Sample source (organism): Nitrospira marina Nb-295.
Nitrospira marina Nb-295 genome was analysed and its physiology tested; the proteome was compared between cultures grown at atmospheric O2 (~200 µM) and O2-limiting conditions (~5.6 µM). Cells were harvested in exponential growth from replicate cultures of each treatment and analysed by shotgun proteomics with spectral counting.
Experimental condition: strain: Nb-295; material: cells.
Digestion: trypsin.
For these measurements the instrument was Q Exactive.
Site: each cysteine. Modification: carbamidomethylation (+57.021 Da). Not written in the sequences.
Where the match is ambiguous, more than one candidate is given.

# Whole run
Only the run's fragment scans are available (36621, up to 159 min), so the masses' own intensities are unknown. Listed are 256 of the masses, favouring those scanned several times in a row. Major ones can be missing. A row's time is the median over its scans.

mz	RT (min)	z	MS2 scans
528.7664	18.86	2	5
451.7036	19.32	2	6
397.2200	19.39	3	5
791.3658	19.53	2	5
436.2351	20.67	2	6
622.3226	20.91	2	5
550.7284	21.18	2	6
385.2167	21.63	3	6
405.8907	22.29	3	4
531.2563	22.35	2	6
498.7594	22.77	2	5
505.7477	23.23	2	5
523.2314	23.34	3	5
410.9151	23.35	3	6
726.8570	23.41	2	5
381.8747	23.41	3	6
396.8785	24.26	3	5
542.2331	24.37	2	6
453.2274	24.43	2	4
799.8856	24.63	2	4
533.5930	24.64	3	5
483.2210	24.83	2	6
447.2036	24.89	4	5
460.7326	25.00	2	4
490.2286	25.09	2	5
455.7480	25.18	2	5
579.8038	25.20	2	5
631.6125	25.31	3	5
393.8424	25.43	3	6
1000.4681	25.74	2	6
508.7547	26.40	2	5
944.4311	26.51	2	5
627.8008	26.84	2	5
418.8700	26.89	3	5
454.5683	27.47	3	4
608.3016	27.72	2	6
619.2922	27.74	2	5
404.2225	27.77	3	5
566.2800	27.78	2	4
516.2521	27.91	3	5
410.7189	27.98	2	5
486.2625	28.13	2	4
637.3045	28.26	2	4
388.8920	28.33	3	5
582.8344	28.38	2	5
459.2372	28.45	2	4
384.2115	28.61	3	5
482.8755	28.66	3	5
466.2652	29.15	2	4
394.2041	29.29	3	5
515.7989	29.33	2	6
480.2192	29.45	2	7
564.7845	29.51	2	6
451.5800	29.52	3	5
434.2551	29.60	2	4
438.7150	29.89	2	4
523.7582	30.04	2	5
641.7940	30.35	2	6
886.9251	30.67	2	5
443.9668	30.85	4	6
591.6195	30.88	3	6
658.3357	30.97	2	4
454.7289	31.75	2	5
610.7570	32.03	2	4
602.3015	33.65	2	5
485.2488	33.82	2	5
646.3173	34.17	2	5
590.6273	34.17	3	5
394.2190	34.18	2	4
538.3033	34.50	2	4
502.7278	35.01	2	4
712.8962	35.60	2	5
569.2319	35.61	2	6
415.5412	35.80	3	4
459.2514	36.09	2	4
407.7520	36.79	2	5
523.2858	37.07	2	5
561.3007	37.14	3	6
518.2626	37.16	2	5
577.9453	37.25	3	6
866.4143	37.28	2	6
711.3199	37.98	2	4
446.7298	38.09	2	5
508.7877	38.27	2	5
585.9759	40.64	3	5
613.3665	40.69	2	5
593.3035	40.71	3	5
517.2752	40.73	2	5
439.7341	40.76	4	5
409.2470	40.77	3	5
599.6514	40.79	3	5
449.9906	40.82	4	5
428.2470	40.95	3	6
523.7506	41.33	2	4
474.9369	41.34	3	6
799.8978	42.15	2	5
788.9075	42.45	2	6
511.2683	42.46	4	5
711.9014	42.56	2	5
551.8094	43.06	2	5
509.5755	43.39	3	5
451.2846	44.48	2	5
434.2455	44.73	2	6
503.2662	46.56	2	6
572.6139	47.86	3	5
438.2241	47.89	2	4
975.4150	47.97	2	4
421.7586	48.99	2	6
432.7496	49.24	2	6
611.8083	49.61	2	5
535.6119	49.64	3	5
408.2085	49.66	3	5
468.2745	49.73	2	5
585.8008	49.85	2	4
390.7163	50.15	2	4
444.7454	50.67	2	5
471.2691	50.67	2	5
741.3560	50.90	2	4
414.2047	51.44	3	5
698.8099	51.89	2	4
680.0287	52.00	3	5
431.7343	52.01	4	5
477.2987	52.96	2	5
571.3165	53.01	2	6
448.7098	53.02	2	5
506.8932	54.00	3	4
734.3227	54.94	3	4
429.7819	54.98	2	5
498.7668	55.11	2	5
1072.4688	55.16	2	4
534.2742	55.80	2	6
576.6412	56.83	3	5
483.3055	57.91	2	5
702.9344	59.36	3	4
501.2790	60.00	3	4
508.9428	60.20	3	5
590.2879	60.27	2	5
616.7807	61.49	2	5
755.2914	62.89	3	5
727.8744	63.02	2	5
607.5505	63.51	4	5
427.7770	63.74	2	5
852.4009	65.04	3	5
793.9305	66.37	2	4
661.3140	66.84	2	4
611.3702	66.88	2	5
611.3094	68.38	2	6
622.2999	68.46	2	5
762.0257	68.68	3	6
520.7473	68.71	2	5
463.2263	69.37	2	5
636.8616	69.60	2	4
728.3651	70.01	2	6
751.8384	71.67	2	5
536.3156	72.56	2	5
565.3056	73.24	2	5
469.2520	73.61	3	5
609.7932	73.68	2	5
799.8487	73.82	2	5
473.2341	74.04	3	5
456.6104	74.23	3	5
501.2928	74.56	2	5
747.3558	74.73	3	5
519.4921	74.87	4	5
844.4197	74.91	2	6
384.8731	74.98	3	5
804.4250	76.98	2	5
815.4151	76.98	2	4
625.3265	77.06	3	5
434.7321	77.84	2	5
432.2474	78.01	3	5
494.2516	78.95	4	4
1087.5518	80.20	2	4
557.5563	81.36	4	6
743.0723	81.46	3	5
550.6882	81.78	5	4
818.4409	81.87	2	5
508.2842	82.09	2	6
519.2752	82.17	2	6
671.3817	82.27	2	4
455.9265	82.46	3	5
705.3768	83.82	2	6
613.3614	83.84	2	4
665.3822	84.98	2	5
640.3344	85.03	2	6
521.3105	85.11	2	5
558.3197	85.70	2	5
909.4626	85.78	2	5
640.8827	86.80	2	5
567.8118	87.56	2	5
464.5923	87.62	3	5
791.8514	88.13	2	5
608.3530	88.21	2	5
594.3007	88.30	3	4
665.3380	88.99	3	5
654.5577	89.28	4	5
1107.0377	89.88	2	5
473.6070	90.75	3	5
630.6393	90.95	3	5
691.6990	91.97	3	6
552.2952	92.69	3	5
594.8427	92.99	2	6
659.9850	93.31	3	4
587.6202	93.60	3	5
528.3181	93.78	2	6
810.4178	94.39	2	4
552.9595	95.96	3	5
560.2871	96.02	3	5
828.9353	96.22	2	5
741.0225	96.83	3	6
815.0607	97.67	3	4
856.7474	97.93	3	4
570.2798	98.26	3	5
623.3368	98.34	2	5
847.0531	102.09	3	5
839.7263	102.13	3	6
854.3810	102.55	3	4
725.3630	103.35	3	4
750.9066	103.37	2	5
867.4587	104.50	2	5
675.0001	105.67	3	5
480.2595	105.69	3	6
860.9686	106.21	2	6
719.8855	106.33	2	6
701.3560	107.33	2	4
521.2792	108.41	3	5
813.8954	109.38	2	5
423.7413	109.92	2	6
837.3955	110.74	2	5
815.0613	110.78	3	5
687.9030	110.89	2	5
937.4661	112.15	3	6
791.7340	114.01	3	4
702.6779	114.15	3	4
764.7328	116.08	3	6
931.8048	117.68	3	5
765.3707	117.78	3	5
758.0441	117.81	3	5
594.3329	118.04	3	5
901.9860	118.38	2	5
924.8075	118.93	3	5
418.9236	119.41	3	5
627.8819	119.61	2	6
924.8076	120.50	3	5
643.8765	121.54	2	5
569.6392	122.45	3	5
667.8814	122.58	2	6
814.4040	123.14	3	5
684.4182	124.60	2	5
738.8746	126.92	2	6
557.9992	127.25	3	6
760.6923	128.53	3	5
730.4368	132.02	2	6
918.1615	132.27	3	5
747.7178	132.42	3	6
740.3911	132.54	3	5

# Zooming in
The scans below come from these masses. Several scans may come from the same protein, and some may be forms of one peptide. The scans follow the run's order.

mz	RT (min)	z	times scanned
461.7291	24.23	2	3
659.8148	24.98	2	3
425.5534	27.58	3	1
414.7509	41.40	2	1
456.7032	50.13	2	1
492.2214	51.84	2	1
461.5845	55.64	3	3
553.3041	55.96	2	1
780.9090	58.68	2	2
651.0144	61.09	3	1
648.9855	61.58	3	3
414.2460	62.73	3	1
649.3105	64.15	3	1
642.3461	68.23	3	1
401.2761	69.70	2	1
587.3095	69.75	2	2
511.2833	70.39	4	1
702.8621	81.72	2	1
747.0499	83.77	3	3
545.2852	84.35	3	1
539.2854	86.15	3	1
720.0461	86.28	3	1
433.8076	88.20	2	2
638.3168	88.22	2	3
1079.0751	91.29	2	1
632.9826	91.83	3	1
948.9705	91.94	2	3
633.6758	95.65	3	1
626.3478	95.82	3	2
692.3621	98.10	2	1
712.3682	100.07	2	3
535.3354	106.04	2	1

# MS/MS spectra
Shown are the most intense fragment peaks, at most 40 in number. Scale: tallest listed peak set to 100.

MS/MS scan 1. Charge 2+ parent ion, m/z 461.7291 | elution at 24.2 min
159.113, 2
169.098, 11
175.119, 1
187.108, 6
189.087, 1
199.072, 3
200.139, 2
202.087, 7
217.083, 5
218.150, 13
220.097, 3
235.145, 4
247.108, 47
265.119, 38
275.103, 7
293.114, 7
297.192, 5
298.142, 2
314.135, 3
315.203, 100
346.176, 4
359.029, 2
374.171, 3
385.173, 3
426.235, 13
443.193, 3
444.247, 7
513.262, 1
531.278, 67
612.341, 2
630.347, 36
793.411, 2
Ranking: {"EYVSEPAK": "almost certain"}
Annotated peaks:
int(VS-CO)	159.113
int(PA)	169.098
int(VS)	187.108
int(SE-CO)	189.087
int(SE-H2O)	199.072
y2-H2O	200.139
int(SE)	217.083
y2	218.150
a2	265.119
b2-H2O	275.103
b2	293.114
y3-H2O	297.192
int(EPA)	298.142
int(SEP)	314.135
y3	315.203
b3-H2O	374.171
int(SEPA)	385.173
y4-H2O	426.235
y4	444.247
y5	531.278
y6-H2O	612.341
y6	630.347
y7	793.411

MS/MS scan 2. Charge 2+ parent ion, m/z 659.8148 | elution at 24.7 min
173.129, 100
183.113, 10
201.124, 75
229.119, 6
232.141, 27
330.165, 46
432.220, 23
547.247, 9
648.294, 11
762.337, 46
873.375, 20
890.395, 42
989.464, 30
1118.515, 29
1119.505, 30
Ranking: {"TVEVQNTDAEGR": "almost certain"}
Annotated peaks:
a2	173.129
b2-H2O	183.113
b2	201.124
int(VE)	229.119
y2	232.141
b3	330.165
y4	432.220
y5	547.247
y6	648.294
y7	762.337
y8-NH3	873.375
y8	890.395
y9	989.464
y10	1118.515

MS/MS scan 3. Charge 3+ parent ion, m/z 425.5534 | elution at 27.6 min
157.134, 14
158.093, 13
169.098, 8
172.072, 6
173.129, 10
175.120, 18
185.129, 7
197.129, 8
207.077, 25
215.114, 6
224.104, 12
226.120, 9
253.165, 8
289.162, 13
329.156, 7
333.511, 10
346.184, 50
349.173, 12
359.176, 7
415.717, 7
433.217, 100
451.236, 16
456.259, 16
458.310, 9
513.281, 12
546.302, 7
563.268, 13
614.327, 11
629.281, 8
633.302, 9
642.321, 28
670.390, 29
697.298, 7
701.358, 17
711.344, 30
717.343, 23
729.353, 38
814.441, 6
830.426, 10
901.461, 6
Ranking: unidentified

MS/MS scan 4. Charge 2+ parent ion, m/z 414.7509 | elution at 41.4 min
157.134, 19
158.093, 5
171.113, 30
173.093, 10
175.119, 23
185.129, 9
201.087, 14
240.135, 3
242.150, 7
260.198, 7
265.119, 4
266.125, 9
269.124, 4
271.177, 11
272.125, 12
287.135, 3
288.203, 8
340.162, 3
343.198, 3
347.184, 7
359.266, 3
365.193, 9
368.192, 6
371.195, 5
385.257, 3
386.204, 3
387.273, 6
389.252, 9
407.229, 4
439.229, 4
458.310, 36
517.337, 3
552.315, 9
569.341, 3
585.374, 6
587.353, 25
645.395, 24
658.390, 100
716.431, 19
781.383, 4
Ranking: unassigned

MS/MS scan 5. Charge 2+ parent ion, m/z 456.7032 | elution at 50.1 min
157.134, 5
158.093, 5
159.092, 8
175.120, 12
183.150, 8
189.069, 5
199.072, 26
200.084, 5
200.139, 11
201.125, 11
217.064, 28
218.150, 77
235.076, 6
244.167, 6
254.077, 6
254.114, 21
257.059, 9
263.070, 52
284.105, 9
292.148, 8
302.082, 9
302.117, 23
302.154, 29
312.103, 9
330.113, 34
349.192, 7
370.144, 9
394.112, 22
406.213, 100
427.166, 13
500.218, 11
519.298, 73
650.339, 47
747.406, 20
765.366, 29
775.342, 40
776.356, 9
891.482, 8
Ranking: {"M[Oxidation]DMVAMAK": "highly likely"}
Annotated peaks:
b2-CH4SO	199.072
y2-H2O	200.139
y2-NH3	201.125
y2	218.150
a2	235.076
b2	263.070
int(MVA)	302.154
b3-CH4SO	330.113
y3	349.192
b3	394.112
b5-CH4SO	500.218
y5	519.298
y6	650.339
y7	765.366

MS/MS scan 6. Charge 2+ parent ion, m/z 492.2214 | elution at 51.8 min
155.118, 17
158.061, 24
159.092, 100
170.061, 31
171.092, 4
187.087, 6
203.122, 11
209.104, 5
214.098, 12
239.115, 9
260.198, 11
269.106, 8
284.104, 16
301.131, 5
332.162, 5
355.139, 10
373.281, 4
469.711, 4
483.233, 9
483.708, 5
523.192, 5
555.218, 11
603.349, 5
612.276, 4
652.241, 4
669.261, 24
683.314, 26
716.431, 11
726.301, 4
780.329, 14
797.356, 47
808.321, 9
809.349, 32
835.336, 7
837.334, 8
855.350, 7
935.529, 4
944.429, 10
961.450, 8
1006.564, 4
Ranking: {"WNAEWQK and a sodium ion in place of a proton (+21.982 Da), position not fixed by the fragments": "highly likely"}
Annotated peaks:
immonium W	159.092
b2-NH3	284.104
b2	301.131
b3-NH3	355.139
precursor-NH3++	483.708
b4	523.192
y4	612.276
y5	683.314
y6-NH3	780.329
y6	797.356
b6	837.334

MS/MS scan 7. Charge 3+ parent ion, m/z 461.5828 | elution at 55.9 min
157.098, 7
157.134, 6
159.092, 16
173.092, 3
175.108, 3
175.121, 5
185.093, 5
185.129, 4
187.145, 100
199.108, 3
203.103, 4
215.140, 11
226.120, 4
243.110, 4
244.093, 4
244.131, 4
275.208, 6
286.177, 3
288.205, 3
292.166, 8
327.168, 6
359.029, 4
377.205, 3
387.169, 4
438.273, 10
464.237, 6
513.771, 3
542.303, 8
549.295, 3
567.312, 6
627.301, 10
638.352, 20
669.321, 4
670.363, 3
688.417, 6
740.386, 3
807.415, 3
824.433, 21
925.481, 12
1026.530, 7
Ranking: {"TIAATTWAEYKK": "almost certain"}
Annotated peaks:
int(IA-CO)	157.134
immonium W	159.092
int(AT)	173.092
int(TT-CO)	175.108
int(TT-H2O)	185.093
int(IA)	185.129
a2	187.145
int(TT)	203.103
b2	215.140
int(AAT-H2O)	226.120
int(AAT)	244.131
y2	275.208
b3	286.177
int(YK)	292.166
int(WAE)	387.169
y3	438.273
y8++	513.771
y4	567.312
y5	638.352
y6-NH3	807.415
y6	824.433
y7	925.481
y8	1026.530

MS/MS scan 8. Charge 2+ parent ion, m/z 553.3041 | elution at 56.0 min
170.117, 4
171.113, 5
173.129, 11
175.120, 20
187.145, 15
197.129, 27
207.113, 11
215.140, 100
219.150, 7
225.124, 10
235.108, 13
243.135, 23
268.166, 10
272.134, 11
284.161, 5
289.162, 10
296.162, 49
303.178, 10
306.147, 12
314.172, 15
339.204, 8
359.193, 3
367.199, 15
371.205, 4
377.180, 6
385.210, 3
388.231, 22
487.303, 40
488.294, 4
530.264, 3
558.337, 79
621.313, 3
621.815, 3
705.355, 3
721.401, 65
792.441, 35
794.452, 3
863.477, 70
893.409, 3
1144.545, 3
Ranking: {"EIAAYAVVNR": "almost certain"}
Annotated peaks:
int(AV)	171.113
y1	175.120
int(AY-CO)	207.113
a2	215.140
b2-H2O	225.124
int(AY)	235.108
b2	243.135
y2-NH3	272.134
y2	289.162
b3-H2O	296.162
int(AAY)	306.147
b3	314.172
b4-H2O	367.199
y3-NH3	371.205
b4	385.210
y3	388.231
y4	487.303
b5-H2O	530.264
y5	558.337
y6	721.401
y7	792.441
y8	863.477

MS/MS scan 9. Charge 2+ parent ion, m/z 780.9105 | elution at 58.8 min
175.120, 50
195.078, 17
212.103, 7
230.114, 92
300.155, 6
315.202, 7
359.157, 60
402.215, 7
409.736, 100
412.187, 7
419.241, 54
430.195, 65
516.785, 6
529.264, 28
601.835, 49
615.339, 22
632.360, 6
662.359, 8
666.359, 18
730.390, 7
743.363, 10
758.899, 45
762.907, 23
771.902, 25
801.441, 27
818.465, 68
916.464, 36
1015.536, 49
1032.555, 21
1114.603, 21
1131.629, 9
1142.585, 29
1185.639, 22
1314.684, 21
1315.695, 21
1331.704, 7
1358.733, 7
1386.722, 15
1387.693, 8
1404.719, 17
Ranking: {"TQEAVVDAVGRPYR": "almost certain"}
Annotated peaks:
y1	175.120
b2-H2O	212.103
b2	230.114
int(EAV)	300.155
b3	359.157
y7++	409.736
b4-H2O	412.187
b4	430.195
y9++	516.785
b5	529.264
y11++	601.835
y12++	666.359
y13++	730.390
b7	743.363
precursor-H2O++	771.902
y7-NH3	801.441
y7	818.465
y8-NH3	916.464
y9-NH3	1015.536
y9	1032.555
y10-NH3	1114.603
y10	1131.629
y11-NH3	1185.639
y12-NH3	1314.684
y12-NH3 iso1	1315.695
y12	1331.704

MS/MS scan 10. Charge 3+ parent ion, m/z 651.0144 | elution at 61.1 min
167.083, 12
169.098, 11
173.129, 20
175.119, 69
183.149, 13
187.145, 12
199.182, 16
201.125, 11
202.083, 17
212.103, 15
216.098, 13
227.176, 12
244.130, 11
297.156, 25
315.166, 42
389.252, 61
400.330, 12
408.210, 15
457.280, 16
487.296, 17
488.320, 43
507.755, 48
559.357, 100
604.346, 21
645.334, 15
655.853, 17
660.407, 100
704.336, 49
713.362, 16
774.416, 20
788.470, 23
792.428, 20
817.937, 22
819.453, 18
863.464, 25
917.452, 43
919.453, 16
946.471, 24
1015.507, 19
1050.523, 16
Ranking: {"K[Methyl]SQVFSTAADNQTAVTIR": "highly likely"}
Annotated peaks:
int(VT-CO)	173.129
y1	175.119
int(VT)	201.125
int(SQ)	216.098
int(TAA)	244.130
int(SQV-H2O)	297.156
int(SQV)	315.166
y3	389.252
b4	457.280
y4	488.320
y5	559.357
b5	604.346
precursor-NH3+++	645.334
y6	660.407
b7-H2O	774.416
y7	788.470
b7	792.428
b8	863.464

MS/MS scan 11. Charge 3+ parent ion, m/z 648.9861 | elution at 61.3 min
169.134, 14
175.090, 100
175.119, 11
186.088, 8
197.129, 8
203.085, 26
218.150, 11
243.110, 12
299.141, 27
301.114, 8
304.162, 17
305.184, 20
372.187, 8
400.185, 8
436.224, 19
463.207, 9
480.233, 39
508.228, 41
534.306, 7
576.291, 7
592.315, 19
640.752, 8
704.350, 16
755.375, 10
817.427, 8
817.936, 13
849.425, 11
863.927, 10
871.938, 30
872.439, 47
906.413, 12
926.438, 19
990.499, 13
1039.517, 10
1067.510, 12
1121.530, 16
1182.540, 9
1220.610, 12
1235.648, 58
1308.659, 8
Ranking: {"AMGGQQHPVLGNYGVMSAK": "almost certain"}
Annotated peaks:
int(PV-CO)	169.134
a2	175.090
int(GQ)	186.088
int(PV)	197.129
b2	203.085
y2	218.150
int(GGQ)	243.110
y3	305.184
y4	436.224
y6	592.315
y7	755.375
y17++	871.938
y17++ iso1	872.439
y9	926.438
y10	1039.517
y12	1235.648

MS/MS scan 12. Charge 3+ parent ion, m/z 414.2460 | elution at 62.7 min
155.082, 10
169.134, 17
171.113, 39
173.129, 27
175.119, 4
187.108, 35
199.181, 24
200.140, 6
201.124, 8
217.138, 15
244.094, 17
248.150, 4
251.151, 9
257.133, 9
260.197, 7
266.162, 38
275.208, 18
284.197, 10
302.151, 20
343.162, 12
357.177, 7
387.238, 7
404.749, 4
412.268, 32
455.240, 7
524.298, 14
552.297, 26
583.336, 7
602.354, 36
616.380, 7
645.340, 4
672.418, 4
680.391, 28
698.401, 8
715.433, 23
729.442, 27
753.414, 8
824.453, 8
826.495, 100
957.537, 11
Ranking: {"IGIMPGFIHKK": "almost certain"}
Annotated peaks:
b2	171.113
y2	275.208
b3	284.197
int(GIM)	302.151
y3	412.268
int(GFIH)	455.240
int(PGFIH)	552.297
y5	672.418
int(PGFIHK)	680.391
y6	729.442
y7	826.495
y8	957.537

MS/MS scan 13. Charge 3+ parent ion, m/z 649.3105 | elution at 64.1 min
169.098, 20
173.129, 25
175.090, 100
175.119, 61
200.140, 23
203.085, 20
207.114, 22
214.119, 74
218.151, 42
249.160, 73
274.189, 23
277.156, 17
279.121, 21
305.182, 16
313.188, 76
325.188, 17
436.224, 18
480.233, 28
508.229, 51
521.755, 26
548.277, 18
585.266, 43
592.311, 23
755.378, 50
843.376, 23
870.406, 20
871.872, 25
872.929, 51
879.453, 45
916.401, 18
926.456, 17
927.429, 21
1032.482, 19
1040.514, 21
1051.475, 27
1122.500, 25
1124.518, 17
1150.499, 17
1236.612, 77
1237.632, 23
Against scan 11, this peptide measures about 0.97 Da heavier. The peaks in common include scan 11's b2, y2, y3, y4, y6 and y7. Moved by the same mass: scan 11's y9 to 927.429, y10 to 1040.514.
Ranking: {"AMGGQQHPVLGN[Deamidated]YGVMSAK": "almost certain"}
Annotated peaks:
a2	175.090
y2-H2O	200.140
b2	203.085
y2	218.151
y3	305.182
y4	436.224
y6	592.311
y7	755.378
y8	870.406
y9	927.429
y10	1040.514

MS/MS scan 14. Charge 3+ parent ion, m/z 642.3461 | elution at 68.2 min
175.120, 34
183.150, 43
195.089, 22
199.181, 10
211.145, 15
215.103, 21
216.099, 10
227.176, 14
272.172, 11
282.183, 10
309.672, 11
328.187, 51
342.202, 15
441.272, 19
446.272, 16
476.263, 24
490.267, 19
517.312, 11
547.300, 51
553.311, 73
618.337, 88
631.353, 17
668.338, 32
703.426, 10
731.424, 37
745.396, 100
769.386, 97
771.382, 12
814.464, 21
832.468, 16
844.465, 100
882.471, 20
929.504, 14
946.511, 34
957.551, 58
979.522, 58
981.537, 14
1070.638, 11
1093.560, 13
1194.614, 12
Ranking: unidentified

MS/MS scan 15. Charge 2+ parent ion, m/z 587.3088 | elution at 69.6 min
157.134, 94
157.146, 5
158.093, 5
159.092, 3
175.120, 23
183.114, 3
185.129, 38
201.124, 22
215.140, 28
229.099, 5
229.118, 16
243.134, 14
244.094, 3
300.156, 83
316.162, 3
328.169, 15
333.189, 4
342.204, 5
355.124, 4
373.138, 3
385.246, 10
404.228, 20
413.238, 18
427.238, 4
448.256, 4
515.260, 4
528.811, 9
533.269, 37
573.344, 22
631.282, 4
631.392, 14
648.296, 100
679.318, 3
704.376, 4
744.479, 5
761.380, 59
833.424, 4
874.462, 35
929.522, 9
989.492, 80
Ranking: none found

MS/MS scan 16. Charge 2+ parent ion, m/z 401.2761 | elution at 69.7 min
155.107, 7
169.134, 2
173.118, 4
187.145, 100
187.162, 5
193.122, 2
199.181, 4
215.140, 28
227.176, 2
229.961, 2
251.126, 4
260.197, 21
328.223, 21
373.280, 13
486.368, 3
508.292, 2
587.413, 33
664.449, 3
Ranking: {"TLTIIIK": "highly likely"}
Annotated peaks:
a2	187.145
int(II-CO)	199.181
b2	215.140
int(II)	227.176
y2	260.197
int(LTI)	328.223
y3	373.280
y4	486.368
y5	587.413

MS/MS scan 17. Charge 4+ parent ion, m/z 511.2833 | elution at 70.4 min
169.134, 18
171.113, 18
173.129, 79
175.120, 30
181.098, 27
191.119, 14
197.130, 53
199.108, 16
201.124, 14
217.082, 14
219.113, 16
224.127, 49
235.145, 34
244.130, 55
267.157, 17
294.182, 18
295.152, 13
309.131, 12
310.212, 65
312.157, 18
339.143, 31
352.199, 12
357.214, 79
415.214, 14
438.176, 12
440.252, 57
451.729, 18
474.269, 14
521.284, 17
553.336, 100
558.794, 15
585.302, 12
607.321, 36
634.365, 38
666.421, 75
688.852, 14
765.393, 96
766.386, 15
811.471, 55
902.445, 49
Ranking: {"KDPVLIYPTLHYQNGGVK": "almost certain"}
Annotated peaks:
int(PV-CO)	169.134
int(PT-CO)	171.113
int(PT-H2O)	181.098
int(PV)	197.130
int(PT)	199.108
b2	244.130
int(PVL)	310.212
int(DPV)	312.157
int(TLH)	352.199
b4	440.252
y8++	451.729
y5	474.269
b5	553.336
y10++	558.794
y6-NH3	585.302
y11++	607.321
b6	666.421
y12++	688.852
y7	765.393
b7-H2O	811.471
y8	902.445

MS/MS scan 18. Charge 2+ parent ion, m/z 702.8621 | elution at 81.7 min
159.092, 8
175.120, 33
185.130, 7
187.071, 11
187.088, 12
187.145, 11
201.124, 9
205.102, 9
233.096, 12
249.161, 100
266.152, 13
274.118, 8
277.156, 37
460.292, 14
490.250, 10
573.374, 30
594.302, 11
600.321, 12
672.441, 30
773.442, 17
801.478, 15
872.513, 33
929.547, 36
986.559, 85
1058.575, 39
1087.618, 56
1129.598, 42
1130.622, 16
Ranking: {"ADMTGGAEVLATIR": "almost certain"}
Annotated peaks:
y1	175.120
int(LA)	185.130
b2	187.071
int(MT-CO)	205.102
int(MT)	233.096
y4	460.292
y5	573.374
y6	672.441
y7	801.478
y8	872.513
y9	929.547
y10	986.559
y11	1087.618

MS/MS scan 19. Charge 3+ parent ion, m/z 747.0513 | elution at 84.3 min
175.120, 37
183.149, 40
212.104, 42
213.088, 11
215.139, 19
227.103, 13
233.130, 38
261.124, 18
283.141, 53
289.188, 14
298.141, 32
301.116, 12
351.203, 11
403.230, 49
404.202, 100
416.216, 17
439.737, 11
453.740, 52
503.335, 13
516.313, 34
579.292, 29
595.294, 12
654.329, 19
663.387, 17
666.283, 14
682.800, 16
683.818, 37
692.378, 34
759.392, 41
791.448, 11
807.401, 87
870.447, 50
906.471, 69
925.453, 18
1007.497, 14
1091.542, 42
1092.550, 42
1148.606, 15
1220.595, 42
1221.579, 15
Ranking: not identified

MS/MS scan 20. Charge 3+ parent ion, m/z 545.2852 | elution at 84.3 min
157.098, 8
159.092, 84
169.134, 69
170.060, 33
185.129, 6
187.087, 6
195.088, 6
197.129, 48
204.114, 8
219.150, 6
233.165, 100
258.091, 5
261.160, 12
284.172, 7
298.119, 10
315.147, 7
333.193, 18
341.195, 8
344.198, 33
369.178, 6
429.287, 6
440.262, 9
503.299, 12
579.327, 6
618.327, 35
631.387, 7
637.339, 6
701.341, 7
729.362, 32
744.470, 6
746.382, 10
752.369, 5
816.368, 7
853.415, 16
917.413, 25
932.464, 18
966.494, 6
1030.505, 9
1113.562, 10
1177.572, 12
Ranking: {"FIPVFVTENM[Oxidation]VGHK": "highly likely"}
Annotated peaks:
a2	233.165
b2	261.160
y2	284.172
y3	341.195
int(PVF)	344.198
y4	440.262
y6-CH4SO	637.339
y6	701.341
y9	1030.505
y10	1177.572

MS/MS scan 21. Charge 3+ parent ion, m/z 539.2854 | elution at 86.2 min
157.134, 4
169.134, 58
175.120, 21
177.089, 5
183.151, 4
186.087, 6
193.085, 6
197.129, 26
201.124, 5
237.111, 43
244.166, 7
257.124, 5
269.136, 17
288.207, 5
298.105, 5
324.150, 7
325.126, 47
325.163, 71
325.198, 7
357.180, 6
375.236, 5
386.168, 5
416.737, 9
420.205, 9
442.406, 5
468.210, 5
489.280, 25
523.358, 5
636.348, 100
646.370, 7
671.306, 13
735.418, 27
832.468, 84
Ranking: {"AGQEVEGIPVFNTVR": "almost certain"}
Annotated peaks:
int(PV-CO)	169.134
y1	175.120
int(GQ)	186.087
int(PV)	197.129
int(TV)	201.124
b3	257.124
int(QEV)	357.180
y3	375.236
b4	386.168
y7++	416.737
b5-NH3	468.210
y4	489.280
y5	636.348
b7	671.306
y6	735.418
y7	832.468

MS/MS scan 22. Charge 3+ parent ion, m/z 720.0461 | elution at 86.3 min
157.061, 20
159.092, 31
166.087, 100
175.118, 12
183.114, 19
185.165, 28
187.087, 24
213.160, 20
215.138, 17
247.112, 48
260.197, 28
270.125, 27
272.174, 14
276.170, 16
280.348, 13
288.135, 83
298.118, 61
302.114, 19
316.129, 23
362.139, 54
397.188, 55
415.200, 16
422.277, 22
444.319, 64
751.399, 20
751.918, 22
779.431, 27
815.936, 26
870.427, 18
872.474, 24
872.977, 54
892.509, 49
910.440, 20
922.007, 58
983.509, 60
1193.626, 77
Ranking: {"EWVLENQANRPVYN[Deamidated]ALLK": "about even", "EWVLEN[Deamidated]QANRPVYNALLK": "less likely", "EWVLENQAN[Deamidated]RPVYNALLK": "less likely", "EWVLENQ[Deamidated]ANRPVYNALLK": "less likely"}
Positional isomers that this scan does not fully resolve.
Annotated peaks (top candidate):
immonium W	159.092
y2	260.197
a2	288.135
b2-H2O	298.118
b2	316.129
b3-H2O	397.188
b3	415.200
y4	444.319
y14++	815.936
y15++	872.474
y16++	922.007

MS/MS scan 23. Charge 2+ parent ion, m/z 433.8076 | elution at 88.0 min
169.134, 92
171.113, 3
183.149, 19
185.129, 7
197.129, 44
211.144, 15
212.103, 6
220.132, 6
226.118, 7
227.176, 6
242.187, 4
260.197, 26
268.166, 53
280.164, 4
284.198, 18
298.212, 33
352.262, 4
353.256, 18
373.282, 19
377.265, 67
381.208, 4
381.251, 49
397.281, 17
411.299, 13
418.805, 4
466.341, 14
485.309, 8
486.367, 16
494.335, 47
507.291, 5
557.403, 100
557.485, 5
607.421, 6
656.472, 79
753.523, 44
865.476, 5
Ranking: {"IPVALLIK": "almost certain"}
Annotated peaks:
int(PV-CO)	169.134
int(VA)	171.113
a2	183.149
int(AL)	185.129
int(PV)	197.129
b2	211.144
int(LL)	227.176
y2-H2O	242.187
y2	260.197
int(PVA)	268.166
int(VAL)	284.198
int(ALL)	298.212
a4	353.256
y3	373.282
y7++	377.265
b4	381.251
int(VALL)	397.281
int(ALLI)	411.299
a5	466.341
y4	486.367
b5	494.335
y5	557.403
b6	607.421
y6	656.472
y7	753.523

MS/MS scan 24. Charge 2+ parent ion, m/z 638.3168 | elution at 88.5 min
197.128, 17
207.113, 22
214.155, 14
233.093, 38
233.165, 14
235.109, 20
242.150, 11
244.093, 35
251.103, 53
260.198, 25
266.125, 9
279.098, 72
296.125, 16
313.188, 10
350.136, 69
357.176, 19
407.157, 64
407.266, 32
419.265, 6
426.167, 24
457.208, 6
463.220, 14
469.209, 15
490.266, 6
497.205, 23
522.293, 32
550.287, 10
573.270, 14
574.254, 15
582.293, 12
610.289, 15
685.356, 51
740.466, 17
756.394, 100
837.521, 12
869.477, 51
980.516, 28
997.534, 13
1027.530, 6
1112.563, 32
Ranking: {"YDQLAYDFIK": "almost certain"}
Annotated peaks:
int(AY-CO)	207.113
int(QL-CO)	214.155
int(AY)	235.109
int(QL)	242.150
int(DQ)	244.093
a2	251.103
y2	260.198
b2	279.098
int(QLA)	313.188
int(AYD)	350.136
int(DQL)	357.176
b3	407.157
y3	407.266
int(YDF)	426.167
int(LAYD)	463.220
y8-H2O++	490.266
int(AYDF)	497.205
y4	522.293
b5-H2O	573.270
b5-NH3	574.254
y5	685.356
y6	756.394
y7	869.477
y8-NH3	980.516
y8	997.534
y9	1112.563

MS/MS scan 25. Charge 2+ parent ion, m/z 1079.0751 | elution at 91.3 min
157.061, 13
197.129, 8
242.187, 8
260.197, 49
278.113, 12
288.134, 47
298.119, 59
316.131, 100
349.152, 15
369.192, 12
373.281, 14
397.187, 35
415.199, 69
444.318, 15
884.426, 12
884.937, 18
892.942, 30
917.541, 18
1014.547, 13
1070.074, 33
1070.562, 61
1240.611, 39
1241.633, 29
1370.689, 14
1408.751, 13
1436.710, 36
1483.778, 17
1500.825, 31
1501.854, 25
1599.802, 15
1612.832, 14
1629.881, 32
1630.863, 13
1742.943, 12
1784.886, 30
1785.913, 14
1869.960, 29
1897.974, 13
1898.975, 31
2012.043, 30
Ranking: {"EWVLENQANRPVYNALLK": "almost certain"}
Annotated peaks:
int(PV)	197.129
y2-H2O	242.187
y2	260.197
int(YN)	278.113
a2	288.134
b2-H2O	298.119
b2	316.131
int(YNA)	349.152
y3	373.281
b3-H2O	397.187
b3	415.199
y4	444.318
b15-NH3++	884.426
b15++	892.942
y8	917.541
y17++	1014.547
precursor-H2O++	1070.074
precursor-NH3++	1070.562
b10	1240.611
b12	1436.710
y13-NH3	1483.778
y13	1500.825
b13	1599.802
y14-NH3	1612.832
y14	1629.881
y15	1742.943
b15	1784.886
a16	1869.960
b16	1897.974

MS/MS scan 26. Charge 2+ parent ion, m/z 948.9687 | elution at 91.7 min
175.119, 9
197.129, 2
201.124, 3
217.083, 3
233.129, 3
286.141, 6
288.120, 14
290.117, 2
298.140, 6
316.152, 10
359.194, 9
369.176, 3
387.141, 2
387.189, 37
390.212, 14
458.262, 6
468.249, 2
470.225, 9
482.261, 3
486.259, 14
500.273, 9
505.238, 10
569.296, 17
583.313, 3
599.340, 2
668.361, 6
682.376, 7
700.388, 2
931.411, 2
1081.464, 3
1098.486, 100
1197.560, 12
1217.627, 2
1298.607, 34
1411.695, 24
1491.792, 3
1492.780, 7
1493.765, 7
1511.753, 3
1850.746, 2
Ranking: {"VTEAVVTVPAYFDDSQR": "almost certain"}
Annotated peaks:
y1	175.119
int(VP)	197.129
b2	201.124
y3	390.212
b5-H2O	482.261
b5	500.273
y4	505.238
b6	599.340
b7-H2O	682.376
b7	700.388
y9-NH3	1081.464
y9	1098.486
y10	1197.560
y11	1298.607

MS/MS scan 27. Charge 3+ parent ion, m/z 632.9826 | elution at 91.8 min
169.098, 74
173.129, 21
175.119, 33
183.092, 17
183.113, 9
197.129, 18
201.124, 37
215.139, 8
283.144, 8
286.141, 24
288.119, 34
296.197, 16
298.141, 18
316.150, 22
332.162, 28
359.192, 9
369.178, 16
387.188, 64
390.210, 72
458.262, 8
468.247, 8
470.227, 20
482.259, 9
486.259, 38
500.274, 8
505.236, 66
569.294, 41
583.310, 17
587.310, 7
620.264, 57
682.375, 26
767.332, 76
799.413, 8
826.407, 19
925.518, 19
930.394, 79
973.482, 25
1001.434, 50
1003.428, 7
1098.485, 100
Same neutral mass as scan 26, at another charge and at about the same time. Shared peaks include scan 26's b2, b5, y1, y3, y4 and y9.
Ranking: {"VTEAVVTVPAYFDDSQR": "almost certain"}
Annotated peaks:
int(PA)	169.098
a2	173.129
y1	175.119
b2-H2O	183.113
int(VP)	197.129
b2	201.124
int(PAY)	332.162
y3	390.210
b5-H2O	482.259
b5	500.274
y4	505.236
y5	620.264
b7-H2O	682.375
y6	767.332
y7	930.394
y8	1001.434
y9	1098.485

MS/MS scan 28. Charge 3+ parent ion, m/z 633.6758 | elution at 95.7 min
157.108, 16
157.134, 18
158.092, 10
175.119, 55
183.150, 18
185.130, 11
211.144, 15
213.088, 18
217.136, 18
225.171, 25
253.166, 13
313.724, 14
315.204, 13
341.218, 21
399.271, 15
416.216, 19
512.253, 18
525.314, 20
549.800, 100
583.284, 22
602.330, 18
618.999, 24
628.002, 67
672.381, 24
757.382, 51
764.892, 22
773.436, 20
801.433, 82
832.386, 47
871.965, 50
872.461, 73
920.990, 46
Ranking: none found

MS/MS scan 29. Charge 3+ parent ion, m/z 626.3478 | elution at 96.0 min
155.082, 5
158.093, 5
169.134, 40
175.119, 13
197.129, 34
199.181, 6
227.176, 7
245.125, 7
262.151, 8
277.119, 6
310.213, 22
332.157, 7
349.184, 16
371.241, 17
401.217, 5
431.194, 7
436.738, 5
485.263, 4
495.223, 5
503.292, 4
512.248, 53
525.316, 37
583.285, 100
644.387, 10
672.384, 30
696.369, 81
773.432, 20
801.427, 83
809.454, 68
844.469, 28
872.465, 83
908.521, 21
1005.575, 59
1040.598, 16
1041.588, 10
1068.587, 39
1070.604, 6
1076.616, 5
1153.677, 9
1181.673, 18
Ranking: {"RLTPGFEAPVLLAYSSR": "almost certain"}
Annotated peaks:
int(PG)	155.082
y1-NH3	158.093
int(PV-CO)	169.134
y1	175.119
int(PV)	197.129
int(LL-CO)	199.181
int(LL)	227.176
y2-NH3	245.125
y2	262.151
int(FE)	277.119
int(PVL)	310.213
y3-NH3	332.157
y3	349.184
b3	371.241
b7++	401.217
int(PGFE)	431.194
b8++	436.738
b9++	485.263
y4-NH3	495.223
y9++	503.292
y4	512.248
b5	525.316
y5	583.285
a6	644.387
b6	672.384
y6	696.369
a7	773.432
b7	801.427
y7	809.454
a8	844.469
b8	872.465
y8	908.521
y9	1005.575
a10	1040.598
b10	1068.587
y10	1076.616
a11	1153.677
b11	1181.673

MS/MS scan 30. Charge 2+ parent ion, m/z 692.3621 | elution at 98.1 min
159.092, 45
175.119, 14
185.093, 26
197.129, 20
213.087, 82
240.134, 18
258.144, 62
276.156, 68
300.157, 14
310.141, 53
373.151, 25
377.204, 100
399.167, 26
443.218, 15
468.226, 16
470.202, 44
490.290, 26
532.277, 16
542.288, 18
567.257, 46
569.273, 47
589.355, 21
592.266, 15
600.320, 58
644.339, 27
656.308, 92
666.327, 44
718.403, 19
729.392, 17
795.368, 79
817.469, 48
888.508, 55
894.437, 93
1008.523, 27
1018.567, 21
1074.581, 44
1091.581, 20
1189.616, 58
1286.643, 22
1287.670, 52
Ranking: {"PPDWAVEVLTEK": "almost certain"}
Annotated peaks:
immonium W	159.092
int(PD-CO)	185.093
int(PD)	213.087
y2-H2O	258.144
y2	276.156
int(AVE)	300.157
b3	310.141
int(DWA)	373.151
y3	377.204
int(PDW)	399.167
int(PDWA)	470.202
y4	490.290
b5	567.257
int(PDWAV)	569.273
y5	589.355
b6	666.327
y6	718.403
b7	795.368
y7	817.469
y8	888.508
b8	894.437
y9	1074.581
y10	1189.616

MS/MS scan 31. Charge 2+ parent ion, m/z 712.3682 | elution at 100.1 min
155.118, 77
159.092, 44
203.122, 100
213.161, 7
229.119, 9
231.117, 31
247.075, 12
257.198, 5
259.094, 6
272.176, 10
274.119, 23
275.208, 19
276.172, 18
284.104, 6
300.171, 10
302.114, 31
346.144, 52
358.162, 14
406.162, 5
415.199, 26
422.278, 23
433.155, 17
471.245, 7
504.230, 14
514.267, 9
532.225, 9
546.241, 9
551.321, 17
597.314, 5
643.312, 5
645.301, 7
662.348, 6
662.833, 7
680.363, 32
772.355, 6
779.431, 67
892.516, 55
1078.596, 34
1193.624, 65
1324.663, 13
Ranking: {"VMDWLVEEFKK": "almost certain"}
Annotated peaks:
immonium W	159.092
a2	203.122
int(LV)	213.161
int(VE)	229.119
b2	231.117
int(MD)	247.075
y2-H2O	257.198
int(EE)	259.094
int(WL-CO)	272.176
int(DW-CO)	274.119
y2	275.208
int(FK)	276.172
int(WL)	300.171
int(DW)	302.114
b3	346.144
int(VEE)	358.162
int(EEF)	406.162
int(DWL)	415.199
y3	422.278
int(MDW)	433.155
int(LVEE)	471.245
a4	504.230
int(DWLV)	514.267
b4	532.225
int(MDWL)	546.241
y4	551.321
y9++	597.314
y5-H2O	662.348
y10++	662.833
y5	680.363
y6	779.431
y7	892.516
y8	1078.596
y9	1193.624
y10	1324.663

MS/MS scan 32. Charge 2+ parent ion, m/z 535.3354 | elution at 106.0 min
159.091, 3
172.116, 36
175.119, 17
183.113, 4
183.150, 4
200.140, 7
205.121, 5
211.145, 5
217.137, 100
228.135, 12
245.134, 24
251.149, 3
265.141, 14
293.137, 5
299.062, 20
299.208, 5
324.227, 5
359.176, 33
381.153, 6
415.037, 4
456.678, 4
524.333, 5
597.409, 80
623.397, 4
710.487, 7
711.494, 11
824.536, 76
Ranking: {"MINLPLLVR picked at isotope +1": "almost certain"}
Annotated peaks:
y1	175.119
int(LP-CO)	183.150
int(IN-CO)	200.140
int(LP)	211.145
a2	217.137
int(IN)	228.135
b2	245.134
y5++	299.208
int(LPL)	324.227
b3	359.176
y5	597.409
y6	710.487
y6 iso1	711.494
y7	824.536

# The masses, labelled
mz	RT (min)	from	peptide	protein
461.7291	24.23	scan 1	EYVSEPAK	porB
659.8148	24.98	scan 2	TVEVQNTDAEGR	pepA
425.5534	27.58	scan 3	not assigned	-
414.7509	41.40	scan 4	not assigned	-
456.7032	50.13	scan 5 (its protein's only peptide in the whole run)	M[Oxidation]DMVAMAK	forB (rests on one peptide)
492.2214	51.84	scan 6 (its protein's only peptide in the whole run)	WNAEWQK + a sodium ion in place of a proton (+21.982 Da) (site open)	Putative Nitrite oxidoreductase, membrane subunit (A0A0K2GGE5) (rests on one peptide)
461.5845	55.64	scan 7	TIAATTWAEYKK	clpV1
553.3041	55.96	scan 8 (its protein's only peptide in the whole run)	EIAAYAVVNR	tRNA(U54)-2-thioribothymidine synthetase (A0ABM8RFB1) (rests on one peptide)
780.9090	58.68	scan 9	TQEAVVDAVGRPYR	a variant or close relative of thrC
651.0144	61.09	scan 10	K[Methyl]SQVFSTAADNQTAVTIR	dnaK
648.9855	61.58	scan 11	AMGGQQHPVLGNYGVMSAK	Ubiquinol oxidase (Electrogenic, proton-motive force generating) (A0ABN7LFD5)
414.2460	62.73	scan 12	IGIMPGFIHKK	sucD
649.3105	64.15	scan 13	AMGGQQHPVLGN[Deamidated]YGVMSAK	Ubiquinol oxidase (Electrogenic, proton-motive force generating) (A0ABN7LFD5)
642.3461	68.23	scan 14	not assigned	-
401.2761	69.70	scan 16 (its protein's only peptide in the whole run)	TLTIIIK	Outer membrane protein assembly factor BamE domain-containing protein (D8PEX4) (rests on one peptide)
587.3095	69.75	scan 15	not assigned	-
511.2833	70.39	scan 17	KDPVLIYPTLHYQNGGVK	L-aspartate oxidase (A0ABM8QGR8)
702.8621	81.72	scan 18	ADMTGGAEVLATIR	pepA
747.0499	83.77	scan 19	not assigned	-
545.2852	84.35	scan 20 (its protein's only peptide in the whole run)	FIPVFVTENM[Oxidation]VGHK	rpsS (rests on one peptide)
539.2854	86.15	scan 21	AGQEVEGIPVFNTVR	sucD
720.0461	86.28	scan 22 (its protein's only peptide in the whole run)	EWVLENQANRPVYN[Deamidated]ALLK (site uncertain)	ilvC (rests on one peptide)
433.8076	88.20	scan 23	IPVALLIK	comD
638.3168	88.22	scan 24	YDQLAYDFIK	Ubiquinol oxidase (Electrogenic, proton-motive force generating) (A0ABN7LFD5)
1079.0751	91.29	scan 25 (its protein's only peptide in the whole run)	EWVLENQANRPVYNALLK	ilvC (rests on one peptide)
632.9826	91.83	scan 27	VTEAVVTVPAYFDDSQR	dnaK
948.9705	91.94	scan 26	VTEAVVTVPAYFDDSQR	dnaK
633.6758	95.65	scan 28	not assigned	-
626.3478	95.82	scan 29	RLTPGFEAPVLLAYSSR	glnA
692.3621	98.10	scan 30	PPDWAVEVLTEK	aclB
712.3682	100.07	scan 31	VMDWLVEEFKK	dnaK
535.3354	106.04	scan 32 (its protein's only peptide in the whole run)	MINLPLLVR picked at isotope +1	Formate hydrogenlyase transcriptional activator (A0ABN7M793) (rests on one peptide)

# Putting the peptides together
- Scans 2 and 18: 2 peptides of Probable cytosol aminopeptidase (pepA, A0A0K2G6Y2, Nitrospira moscoviensis). These scans cover residues 292-305 and 345-356 of its 502 residues.
- Scans 10, 26, 27 and 31: 3 peptides of Chaperone protein DnaK (dnaK, D8PE01, Nitrospira defluvii). These scans cover residues 135-151, 231-241 and 417-434 of its 643 residues.
- Scans 11, 13 and 24: 2 peptides of Ubiquinol oxidase (Electrogenic, proton-motive force generating) (NSPZN2_160044, A0ABN7LFD5, Nitrospira defluvii). These scans cover residues 133-142 and 416-434 of its 639 residues.
- Scans 12 and 21: 2 peptides of Succinate--CoA ligase [ADP-forming] subunit alpha (sucD, A0ABM8QH28, Nitrospira defluvii). These scans cover residues 44-58 and 135-145 of its 290 residues.